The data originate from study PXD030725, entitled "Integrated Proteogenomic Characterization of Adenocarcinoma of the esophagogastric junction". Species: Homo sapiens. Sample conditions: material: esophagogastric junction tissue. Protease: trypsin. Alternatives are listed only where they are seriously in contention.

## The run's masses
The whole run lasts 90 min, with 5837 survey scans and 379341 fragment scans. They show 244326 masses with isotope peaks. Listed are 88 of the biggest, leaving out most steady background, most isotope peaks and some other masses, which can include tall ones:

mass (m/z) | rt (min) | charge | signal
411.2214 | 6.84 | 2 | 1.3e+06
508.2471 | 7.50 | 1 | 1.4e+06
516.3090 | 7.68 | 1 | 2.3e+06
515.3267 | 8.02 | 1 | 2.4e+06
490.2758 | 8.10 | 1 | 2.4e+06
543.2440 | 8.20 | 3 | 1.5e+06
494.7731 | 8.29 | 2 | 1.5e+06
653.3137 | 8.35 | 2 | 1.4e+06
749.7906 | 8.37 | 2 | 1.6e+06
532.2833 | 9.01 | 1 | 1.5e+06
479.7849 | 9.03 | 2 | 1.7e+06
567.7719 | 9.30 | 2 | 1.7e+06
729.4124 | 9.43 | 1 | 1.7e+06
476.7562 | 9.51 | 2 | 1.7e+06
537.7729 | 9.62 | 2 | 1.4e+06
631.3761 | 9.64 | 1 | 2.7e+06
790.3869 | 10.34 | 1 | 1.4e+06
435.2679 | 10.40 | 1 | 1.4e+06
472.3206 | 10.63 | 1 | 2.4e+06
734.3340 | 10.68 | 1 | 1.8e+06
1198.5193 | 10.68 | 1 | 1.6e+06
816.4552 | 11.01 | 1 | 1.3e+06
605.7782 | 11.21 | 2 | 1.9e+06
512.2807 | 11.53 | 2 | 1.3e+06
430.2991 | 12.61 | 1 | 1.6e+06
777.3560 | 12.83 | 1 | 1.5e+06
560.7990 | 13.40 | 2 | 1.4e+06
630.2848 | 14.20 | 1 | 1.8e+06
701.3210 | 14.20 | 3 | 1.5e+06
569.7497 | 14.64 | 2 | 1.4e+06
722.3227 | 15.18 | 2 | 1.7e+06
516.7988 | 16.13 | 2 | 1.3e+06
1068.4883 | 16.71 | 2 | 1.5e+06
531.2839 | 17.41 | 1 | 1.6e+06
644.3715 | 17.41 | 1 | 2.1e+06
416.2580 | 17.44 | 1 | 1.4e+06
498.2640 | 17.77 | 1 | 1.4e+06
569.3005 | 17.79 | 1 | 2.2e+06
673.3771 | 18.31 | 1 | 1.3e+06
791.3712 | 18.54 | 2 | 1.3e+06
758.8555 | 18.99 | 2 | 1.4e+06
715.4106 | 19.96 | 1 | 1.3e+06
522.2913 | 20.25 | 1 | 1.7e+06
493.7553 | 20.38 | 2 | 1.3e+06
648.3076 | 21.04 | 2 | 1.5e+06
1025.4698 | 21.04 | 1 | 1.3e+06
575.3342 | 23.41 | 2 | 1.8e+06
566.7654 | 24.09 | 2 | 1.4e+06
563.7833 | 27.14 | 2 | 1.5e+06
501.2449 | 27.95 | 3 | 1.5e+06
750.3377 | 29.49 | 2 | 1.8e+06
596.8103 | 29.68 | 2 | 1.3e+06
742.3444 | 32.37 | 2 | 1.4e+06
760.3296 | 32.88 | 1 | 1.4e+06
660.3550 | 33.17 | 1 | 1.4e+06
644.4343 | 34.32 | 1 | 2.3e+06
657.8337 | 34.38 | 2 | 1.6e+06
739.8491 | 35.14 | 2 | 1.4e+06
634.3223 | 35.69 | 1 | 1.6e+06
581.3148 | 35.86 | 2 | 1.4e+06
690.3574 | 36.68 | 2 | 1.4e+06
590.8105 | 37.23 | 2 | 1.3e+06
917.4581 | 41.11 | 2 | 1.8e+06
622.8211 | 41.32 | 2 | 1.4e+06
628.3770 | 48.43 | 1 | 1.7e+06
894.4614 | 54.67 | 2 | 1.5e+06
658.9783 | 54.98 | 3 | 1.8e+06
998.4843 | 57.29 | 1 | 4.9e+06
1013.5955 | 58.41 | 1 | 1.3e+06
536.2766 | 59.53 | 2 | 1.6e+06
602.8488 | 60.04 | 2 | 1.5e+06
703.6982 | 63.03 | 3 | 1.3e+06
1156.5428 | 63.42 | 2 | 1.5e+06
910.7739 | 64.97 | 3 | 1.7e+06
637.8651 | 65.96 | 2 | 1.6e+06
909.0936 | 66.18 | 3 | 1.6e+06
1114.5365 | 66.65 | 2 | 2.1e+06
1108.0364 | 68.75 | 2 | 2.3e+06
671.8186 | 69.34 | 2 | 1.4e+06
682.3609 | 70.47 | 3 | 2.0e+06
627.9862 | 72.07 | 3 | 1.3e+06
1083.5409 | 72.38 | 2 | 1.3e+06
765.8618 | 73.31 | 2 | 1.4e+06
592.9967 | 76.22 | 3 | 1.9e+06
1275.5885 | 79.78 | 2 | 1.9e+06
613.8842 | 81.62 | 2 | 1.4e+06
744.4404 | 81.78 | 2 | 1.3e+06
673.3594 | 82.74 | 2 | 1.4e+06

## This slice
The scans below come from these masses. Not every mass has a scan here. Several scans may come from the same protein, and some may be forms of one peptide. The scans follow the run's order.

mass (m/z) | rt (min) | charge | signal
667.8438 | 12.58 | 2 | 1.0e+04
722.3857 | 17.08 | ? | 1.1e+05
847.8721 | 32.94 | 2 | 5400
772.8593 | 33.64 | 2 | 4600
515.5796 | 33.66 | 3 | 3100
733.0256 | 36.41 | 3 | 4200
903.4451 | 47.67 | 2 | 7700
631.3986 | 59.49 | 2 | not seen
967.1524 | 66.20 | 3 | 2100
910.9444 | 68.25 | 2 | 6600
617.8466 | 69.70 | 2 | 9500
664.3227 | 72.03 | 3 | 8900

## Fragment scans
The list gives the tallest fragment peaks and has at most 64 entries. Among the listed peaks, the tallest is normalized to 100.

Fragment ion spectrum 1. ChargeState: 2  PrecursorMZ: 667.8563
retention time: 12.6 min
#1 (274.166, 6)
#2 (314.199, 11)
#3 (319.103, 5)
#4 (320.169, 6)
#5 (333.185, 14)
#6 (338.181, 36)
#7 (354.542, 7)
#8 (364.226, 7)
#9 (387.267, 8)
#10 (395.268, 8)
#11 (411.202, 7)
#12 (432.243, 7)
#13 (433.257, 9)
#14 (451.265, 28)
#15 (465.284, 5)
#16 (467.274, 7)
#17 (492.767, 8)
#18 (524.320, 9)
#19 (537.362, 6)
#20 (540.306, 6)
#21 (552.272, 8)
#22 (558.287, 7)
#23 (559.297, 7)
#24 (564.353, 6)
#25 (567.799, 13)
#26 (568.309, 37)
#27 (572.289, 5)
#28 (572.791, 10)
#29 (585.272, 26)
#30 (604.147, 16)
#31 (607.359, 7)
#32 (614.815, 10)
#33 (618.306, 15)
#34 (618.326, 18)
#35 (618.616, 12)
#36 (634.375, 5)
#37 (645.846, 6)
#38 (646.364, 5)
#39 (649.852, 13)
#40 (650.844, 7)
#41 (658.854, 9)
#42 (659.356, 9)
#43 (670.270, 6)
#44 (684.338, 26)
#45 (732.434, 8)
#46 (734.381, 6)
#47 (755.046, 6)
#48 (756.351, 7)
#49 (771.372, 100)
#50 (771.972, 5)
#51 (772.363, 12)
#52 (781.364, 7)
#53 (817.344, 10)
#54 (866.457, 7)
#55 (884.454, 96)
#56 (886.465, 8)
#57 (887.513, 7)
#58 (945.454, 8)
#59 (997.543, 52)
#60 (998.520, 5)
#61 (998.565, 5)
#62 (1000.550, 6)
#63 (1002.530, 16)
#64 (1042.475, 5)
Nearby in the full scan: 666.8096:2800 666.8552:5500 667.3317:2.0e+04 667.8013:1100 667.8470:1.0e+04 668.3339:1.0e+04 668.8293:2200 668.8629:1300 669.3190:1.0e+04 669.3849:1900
Fragment assignments: y3 333.185, y5 585.272, y6 684.338, y7 771.372, y8 884.454, y9 997.543, y10^2 567.799, y11^2 618.326, b3 338.181, b4 451.265, b5 564.353, b8 887.513, b9 1002.530, y8-H2O 866.457, y10-NH3^2 559.297, b3-H2O 320.169, b4-H2O 433.257, b7-H2O 732.434, b9-H2O^2 492.767, parent-H2O^2 658.854, parent-NH3^2 659.356
Peptide call: VTHILSVHDSAR
Assignment confidence: 99%

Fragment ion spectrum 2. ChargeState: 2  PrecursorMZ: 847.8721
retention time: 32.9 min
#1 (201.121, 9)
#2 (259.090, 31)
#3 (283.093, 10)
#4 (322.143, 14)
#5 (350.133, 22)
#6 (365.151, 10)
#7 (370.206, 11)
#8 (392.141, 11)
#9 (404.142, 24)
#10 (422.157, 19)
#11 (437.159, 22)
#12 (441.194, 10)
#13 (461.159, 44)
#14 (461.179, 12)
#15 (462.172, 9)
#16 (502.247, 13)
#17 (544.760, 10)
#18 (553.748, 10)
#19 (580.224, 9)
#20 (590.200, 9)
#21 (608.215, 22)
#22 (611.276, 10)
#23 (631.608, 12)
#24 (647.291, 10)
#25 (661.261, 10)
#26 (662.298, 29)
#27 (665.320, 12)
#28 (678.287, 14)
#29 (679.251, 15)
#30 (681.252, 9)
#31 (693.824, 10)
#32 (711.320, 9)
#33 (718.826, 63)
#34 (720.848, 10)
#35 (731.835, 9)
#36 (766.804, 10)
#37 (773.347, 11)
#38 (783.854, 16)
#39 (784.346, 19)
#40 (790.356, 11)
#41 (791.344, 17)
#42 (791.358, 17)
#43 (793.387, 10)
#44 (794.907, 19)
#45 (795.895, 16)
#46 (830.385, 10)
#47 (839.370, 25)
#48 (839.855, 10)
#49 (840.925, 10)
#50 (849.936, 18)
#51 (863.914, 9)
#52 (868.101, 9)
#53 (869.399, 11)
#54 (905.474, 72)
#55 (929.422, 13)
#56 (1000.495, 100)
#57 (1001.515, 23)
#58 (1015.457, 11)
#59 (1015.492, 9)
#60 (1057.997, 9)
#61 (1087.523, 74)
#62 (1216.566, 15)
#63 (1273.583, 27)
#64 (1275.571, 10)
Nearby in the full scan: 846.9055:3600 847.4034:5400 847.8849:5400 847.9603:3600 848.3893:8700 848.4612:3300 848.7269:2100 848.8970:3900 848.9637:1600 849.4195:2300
Fragment assignments: y6 662.298, y7 790.356, y9 1000.495, y10 1087.523, y11 1216.566, y12 1273.583, y13^2 718.826, b2 259.090, b3 422.157, b5 608.215, y2-NH3 201.121, b3-H2O 404.142, b4-H2O 461.159, b5-H2O 590.200, a5 580.224, parent-NH3^2 839.370, internal EYG 350.133
Peptide call: EEYGESPLQDAEEAK
Assignment confidence: 99%

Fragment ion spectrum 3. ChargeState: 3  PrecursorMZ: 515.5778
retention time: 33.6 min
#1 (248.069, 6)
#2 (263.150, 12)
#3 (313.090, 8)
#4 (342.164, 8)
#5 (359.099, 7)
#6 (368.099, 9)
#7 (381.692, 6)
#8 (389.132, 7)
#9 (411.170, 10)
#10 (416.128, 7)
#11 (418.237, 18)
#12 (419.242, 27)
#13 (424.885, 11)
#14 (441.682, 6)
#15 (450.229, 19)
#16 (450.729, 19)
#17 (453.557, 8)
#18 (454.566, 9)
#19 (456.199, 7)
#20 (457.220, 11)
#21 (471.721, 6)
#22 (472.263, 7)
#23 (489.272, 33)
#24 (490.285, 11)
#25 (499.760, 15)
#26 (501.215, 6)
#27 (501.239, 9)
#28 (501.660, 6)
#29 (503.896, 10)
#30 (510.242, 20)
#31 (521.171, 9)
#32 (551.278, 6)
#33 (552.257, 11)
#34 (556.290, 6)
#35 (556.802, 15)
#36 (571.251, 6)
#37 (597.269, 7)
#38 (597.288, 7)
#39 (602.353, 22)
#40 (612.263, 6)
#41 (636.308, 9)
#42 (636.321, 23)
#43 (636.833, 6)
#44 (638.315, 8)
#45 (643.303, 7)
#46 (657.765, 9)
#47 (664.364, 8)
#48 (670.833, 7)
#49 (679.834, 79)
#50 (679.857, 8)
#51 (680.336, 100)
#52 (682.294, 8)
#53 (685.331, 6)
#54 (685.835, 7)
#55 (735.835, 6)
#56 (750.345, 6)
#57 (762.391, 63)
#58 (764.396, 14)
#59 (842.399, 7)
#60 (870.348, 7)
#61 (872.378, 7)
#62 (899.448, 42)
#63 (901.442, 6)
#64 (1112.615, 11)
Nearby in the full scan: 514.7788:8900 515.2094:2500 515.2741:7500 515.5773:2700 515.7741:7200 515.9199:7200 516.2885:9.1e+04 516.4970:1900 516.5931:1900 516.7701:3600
Fragment assignments: y4 418.237, y5 489.272, y6 602.353, y7 762.391, y8 899.448, y8^2 450.229, y9^2 499.760, y11^2 636.321, y12^2 679.834, y12^3 453.557, y12-H2O^2 670.833, y13-NH3^2 735.835, b4-H2O 416.128, y8^2+i 450.729, y12^2+i 680.336
Peptide call: GESC[Carbamidomethyl]LVHC[Carbamidomethyl]LAGVSR
Assignment confidence: 99%

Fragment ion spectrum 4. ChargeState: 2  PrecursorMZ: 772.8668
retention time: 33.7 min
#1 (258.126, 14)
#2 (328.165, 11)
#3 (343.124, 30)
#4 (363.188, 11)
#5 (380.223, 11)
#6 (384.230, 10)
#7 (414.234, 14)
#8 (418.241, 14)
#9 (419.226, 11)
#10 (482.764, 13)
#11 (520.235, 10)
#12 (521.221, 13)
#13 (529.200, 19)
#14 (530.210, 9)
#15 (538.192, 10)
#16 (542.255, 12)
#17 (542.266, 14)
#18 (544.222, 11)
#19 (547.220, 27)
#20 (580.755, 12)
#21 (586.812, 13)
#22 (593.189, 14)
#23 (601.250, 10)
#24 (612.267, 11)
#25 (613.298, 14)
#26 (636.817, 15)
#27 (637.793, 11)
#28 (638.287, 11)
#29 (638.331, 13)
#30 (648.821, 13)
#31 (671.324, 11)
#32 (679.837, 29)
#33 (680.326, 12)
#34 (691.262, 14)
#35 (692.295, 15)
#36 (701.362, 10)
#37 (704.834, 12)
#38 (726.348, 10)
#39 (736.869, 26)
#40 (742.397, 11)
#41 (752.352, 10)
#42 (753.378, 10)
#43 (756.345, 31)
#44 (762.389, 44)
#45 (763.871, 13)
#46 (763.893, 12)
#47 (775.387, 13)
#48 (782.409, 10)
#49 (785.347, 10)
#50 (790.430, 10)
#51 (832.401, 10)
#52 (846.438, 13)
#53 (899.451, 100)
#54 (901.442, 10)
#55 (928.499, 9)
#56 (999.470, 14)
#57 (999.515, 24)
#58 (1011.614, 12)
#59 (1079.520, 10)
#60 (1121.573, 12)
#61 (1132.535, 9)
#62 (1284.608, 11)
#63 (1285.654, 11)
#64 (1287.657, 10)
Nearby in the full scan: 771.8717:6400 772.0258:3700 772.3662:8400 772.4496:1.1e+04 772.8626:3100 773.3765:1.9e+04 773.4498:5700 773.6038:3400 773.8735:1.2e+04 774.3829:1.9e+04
The same neutral mass as scan 3, in a different charge state and at about the same time. The peaks in common include that scan's y4, y7, y8 and y12^2.
Fragment assignments: y4 418.241, y7 762.389, y8 899.451, y12^2 679.837, b5 547.220, y12-NH3^2 671.324, parent-H2O^2 763.871
Peptide call: GESC[Carbamidomethyl]LVHC[Carbamidomethyl]LAGVSR
Assignment confidence: 90%

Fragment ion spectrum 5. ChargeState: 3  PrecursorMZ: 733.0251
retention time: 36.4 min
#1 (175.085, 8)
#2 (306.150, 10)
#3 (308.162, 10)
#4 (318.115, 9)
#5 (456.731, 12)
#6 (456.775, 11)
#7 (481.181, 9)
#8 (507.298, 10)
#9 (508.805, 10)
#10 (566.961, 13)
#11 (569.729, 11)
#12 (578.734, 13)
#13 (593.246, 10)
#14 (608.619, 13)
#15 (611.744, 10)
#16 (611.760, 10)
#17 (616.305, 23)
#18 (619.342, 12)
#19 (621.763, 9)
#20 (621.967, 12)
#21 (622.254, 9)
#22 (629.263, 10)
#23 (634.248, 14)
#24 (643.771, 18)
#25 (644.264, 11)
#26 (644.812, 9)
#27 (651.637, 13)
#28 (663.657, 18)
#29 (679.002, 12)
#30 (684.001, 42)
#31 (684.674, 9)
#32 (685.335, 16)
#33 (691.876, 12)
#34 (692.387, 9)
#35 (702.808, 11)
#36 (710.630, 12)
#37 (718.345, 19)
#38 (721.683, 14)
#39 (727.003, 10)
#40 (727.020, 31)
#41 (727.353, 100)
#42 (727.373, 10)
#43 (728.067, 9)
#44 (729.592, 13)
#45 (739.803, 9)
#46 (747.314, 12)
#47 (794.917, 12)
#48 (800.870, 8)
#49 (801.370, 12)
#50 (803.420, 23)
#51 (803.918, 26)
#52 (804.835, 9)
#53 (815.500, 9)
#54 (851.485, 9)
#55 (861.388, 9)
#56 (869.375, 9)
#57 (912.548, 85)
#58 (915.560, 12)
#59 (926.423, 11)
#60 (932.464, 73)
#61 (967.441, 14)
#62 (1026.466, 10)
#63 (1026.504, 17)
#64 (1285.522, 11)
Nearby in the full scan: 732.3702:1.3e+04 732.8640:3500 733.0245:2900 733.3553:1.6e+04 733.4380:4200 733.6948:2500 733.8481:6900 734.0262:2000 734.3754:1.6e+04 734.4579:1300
Fragment assignments: y7 815.500, y8 912.548, y8^2 456.775, y9^2 507.298, y11^2 619.342, y15^2 803.420, y17^2 932.464, y18^3 684.001, b11 1285.522, b15^2 869.375, y15-NH3^2 794.917, b11-H2O^2 634.248, b13-NH3^2 747.314, b17-H2O^2 967.441, parent-H2O^3 727.020, parent-NH3^3 727.353, y15^2+i 803.918
Peptide call: FWEESHGSSHTPQNLITVK
Assignment confidence: 80%

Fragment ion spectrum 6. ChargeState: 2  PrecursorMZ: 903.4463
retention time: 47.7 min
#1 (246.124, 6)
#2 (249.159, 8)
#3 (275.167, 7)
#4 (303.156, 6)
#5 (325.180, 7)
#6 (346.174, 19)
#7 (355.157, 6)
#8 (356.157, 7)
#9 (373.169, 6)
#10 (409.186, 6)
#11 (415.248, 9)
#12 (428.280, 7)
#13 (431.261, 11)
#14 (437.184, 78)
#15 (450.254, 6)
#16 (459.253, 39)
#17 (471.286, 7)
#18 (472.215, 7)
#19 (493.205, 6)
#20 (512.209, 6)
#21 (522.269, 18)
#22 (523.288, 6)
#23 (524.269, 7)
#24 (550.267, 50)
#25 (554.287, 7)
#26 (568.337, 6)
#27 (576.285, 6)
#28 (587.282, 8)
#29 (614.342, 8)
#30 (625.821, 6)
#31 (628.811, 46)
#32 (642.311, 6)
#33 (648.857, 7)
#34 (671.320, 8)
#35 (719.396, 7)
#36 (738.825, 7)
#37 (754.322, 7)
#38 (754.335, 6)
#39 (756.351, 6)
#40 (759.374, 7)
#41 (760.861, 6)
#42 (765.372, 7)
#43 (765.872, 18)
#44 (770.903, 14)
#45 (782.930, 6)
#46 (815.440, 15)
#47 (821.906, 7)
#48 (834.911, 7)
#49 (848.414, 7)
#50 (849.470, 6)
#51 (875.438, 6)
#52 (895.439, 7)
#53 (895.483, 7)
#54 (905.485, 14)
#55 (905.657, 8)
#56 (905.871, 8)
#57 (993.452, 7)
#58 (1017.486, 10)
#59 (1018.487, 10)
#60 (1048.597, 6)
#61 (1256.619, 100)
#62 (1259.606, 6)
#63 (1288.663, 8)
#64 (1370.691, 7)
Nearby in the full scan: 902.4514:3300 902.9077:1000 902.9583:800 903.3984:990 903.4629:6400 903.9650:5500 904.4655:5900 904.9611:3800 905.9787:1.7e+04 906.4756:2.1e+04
Fragment assignments: y7 815.440, y9 1017.486, y12 1256.619, y12^2 628.811, y14^2 765.372, y15^2 821.906, b3 437.184, b4 550.267, a2 249.159, a3 409.186, a4 522.269, internal PAAD 355.157, y9+i 1018.487
Peptide call: YLC[Carbamidomethyl]IPAADSPSQNLTR
Assignment confidence: 90%

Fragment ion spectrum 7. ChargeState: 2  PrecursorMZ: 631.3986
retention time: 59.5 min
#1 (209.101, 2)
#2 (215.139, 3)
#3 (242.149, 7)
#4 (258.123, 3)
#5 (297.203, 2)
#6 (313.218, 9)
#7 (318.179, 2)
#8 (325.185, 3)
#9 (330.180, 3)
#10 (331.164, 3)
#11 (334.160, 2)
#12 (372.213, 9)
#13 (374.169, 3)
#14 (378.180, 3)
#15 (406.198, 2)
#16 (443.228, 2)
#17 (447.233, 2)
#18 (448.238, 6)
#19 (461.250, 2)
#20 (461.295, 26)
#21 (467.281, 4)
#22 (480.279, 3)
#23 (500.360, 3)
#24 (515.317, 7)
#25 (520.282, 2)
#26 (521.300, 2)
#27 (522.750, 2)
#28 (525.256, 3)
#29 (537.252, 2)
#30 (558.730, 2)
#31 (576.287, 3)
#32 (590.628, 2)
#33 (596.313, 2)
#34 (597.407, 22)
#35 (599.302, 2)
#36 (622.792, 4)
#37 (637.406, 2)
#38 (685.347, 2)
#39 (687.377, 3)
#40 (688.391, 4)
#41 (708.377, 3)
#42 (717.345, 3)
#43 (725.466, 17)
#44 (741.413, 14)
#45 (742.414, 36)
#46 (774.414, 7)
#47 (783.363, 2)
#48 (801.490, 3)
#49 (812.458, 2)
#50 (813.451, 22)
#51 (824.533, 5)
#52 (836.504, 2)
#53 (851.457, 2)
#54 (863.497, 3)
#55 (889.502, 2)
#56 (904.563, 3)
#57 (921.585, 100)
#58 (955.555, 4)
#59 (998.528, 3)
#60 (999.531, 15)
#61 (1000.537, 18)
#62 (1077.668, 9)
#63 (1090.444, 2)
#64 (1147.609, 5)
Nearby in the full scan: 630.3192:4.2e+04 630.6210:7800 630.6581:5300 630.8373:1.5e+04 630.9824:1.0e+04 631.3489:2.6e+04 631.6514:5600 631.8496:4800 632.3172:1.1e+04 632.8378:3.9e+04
Fragment assignments: y5 597.407, y6 725.466, y7 824.533, y8 921.585, y8^2 461.295, y10 1077.668, b3 242.149, y8-NH3 904.563, internal PVQ 325.185
Peptide call: IAGVPVQPVLIR
Assignment confidence: 99%

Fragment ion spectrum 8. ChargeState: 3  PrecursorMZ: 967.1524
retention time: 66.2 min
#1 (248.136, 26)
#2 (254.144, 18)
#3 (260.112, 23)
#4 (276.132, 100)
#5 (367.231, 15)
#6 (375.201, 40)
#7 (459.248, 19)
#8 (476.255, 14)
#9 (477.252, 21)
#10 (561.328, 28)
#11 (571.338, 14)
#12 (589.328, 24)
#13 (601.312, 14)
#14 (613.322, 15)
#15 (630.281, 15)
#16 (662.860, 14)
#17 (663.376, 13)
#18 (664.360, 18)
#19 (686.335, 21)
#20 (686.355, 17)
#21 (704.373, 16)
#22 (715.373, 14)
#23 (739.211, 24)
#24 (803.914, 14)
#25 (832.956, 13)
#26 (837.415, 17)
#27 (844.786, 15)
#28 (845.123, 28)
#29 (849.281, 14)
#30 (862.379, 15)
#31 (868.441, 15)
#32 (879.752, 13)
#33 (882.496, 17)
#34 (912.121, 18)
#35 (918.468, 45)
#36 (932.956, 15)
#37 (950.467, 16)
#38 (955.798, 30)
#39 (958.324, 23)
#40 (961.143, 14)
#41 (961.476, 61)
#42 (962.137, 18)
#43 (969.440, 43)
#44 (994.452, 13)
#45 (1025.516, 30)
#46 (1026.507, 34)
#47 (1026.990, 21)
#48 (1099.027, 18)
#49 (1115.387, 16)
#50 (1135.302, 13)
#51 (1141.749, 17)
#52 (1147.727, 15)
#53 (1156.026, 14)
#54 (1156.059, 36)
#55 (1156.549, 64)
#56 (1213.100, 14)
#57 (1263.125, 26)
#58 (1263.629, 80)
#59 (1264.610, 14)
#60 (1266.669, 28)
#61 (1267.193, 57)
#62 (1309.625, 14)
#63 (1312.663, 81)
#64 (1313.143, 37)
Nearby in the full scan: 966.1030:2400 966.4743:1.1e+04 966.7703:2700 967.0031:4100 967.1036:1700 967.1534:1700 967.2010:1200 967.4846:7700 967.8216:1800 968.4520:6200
Fragment assignments: y12^2 662.860, y18^2 1025.516, y19^2 1099.027, y20^2 1156.059, y22^2 1263.125, y23^2 1312.663, b2 276.132, b3 375.201, b4 476.255, b5 589.328, b17^2 994.452, b6-NH3 686.355, a2 248.136, parent-H2O^3 961.143, parent-NH3^3 961.476
Peptide call: FQVTLNFWEESHGSSHTPQNLITVK
Assignment confidence: 90%

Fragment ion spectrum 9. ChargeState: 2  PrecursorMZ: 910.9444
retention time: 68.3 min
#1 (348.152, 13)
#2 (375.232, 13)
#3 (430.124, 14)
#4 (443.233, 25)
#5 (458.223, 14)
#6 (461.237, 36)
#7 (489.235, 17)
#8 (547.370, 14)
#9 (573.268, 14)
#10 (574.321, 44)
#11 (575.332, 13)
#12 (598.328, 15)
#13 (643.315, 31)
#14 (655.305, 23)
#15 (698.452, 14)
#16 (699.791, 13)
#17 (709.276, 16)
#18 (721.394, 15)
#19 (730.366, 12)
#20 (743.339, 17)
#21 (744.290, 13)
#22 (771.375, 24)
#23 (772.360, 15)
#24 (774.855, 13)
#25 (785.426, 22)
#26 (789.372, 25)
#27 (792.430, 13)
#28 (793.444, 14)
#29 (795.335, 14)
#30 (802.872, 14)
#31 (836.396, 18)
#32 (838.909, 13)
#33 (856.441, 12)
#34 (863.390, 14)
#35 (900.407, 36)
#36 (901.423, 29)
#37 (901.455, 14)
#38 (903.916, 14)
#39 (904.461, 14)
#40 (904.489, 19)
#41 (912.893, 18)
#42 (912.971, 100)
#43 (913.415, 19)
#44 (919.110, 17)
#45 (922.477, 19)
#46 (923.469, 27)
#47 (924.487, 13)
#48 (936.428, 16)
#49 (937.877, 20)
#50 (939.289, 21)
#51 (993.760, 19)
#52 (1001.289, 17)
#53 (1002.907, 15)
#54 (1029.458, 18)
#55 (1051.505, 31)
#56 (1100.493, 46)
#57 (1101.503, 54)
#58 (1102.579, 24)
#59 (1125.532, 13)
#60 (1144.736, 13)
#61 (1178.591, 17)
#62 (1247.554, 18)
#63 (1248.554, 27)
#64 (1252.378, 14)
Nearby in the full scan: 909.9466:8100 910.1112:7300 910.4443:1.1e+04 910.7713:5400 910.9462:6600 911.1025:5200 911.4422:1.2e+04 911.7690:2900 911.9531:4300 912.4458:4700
Fragment assignments: y4 443.233, y6 643.315, y7 771.375, y8 900.407, y9 1029.458, y10 1100.493, y11 1247.554, b4 461.237, b5 574.321, b6 721.394, b7 792.430, b10 1178.591, internal AFE 348.152, y10+i 1101.503, y11+i 1248.554
Peptide call: LAFELFAEEQAEGPNR
Assignment confidence: 99%

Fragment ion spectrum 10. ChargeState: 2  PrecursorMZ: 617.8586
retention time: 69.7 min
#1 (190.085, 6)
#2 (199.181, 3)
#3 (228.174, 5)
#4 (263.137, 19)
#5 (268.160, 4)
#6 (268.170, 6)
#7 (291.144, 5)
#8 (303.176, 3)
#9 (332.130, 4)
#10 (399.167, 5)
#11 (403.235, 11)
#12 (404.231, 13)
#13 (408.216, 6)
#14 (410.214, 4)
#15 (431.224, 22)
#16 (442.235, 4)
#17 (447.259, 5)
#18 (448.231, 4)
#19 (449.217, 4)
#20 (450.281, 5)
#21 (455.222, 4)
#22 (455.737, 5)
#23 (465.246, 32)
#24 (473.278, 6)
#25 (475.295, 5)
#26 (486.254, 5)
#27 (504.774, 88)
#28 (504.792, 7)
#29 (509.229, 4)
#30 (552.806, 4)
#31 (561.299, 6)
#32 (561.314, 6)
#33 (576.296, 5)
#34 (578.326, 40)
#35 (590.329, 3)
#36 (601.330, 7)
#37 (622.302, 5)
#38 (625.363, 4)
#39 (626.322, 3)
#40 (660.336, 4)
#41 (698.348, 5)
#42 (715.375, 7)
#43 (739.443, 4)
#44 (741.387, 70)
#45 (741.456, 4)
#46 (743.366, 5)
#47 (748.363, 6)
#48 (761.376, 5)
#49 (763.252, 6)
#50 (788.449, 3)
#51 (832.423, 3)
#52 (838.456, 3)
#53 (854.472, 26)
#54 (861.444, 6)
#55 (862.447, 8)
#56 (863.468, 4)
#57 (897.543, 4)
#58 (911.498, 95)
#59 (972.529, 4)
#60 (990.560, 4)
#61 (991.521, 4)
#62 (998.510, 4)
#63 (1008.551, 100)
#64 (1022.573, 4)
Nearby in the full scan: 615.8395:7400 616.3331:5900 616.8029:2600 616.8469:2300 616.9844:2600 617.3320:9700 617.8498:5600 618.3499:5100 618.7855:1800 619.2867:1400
Fragment assignments: y3 408.216, y4 465.246, y5 578.326, y6 741.387, y7 854.472, y8 911.498, y9 1008.551, y9^2 504.774, y10^2 561.314, y5-NH3 561.299, y9-NH3 991.521, y10-NH3^2 552.806, a2 199.181, internal PGLY 431.224, internal GLYI 447.259, internal PGLYIG 601.330
Peptide call: ILPGLYIGNFK
Assignment confidence: 99%

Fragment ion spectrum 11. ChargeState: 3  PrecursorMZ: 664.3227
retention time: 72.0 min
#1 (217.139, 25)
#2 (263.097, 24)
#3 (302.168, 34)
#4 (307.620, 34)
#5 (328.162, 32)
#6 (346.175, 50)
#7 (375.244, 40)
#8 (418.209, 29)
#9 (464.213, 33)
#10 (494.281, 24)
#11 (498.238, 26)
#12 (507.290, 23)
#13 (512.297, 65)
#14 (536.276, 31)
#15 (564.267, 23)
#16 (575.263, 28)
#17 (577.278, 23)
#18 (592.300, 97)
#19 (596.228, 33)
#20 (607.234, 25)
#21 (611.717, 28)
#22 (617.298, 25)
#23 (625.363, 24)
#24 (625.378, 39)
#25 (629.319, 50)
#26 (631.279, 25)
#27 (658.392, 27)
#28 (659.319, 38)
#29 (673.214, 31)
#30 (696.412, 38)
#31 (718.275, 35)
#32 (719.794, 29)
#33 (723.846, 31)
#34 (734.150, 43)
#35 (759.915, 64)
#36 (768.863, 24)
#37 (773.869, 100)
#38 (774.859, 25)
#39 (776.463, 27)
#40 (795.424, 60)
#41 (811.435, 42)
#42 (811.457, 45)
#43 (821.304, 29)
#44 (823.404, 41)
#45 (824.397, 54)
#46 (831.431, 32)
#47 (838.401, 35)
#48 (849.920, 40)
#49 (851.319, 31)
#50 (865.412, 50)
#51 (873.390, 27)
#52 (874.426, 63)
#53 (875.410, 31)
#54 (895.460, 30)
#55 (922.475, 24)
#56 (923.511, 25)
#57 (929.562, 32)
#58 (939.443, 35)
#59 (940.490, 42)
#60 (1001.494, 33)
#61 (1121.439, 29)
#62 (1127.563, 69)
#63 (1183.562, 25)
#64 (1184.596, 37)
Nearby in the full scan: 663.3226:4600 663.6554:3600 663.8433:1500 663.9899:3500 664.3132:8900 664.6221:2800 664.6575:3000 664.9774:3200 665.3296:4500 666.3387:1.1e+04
Fragment assignments: y4 512.297, y5 625.378, y6 696.412, y7 811.435, y8 940.490, y10 1183.562, y10^2 592.300, y13^2 773.869, y14^2 823.404, y16^2 939.443, b3 346.175, b8 865.412, y4-H2O 494.281, y8-H2O 922.475, a2 217.139, internal TVT 302.168
Peptide call: IMTVTDFGWEDALHTVR
Assignment confidence: 99%

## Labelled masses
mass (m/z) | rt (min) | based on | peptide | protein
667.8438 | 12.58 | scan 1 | VTHILSVHDSAR | DUSP22
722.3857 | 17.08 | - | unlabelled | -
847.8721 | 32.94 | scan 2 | EEYGESPLQDAEEAK | DUSP22
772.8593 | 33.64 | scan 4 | GESC[Carbamidomethyl]LVHC[Carbamidomethyl]LAGVSR | DUSP22
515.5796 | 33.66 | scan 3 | GESC[Carbamidomethyl]LVHC[Carbamidomethyl]LAGVSR | DUSP22
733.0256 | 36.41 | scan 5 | FWEESHGSSHTPQNLITVK (uncertain) | IRF9, if the peptide is right
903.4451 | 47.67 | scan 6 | YLC[Carbamidomethyl]IPAADSPSQNLTR | DUSP22
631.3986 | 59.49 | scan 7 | IAGVPVQPVLIR | LPCAT4
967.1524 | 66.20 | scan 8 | FQVTLNFWEESHGSSHTPQNLITVK | IRF9
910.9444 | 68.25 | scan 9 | LAFELFAEEQAEGPNR | LPCAT4
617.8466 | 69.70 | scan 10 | ILPGLYIGNFK | DUSP22
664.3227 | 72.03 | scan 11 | IMTVTDFGWEDALHTVR | DUSP22

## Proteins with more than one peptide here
- Scans 1, 2, 3, 4, 6, 10 and 11: 6 peptides of Dual specificity protein phosphatase 22 (DUSP22, Q9NRW4). These scans cover residues 8-18, 31-42, 50-65, 81-94, 103-119 and 152-166 of its 184 residues.
- Scans 7 and 9: 2 peptides of Lysophospholipid acyltransferase LPCAT4 (LPCAT4, Q643R3). These scans cover residues 221-232 and 411-426 of its 524 residues.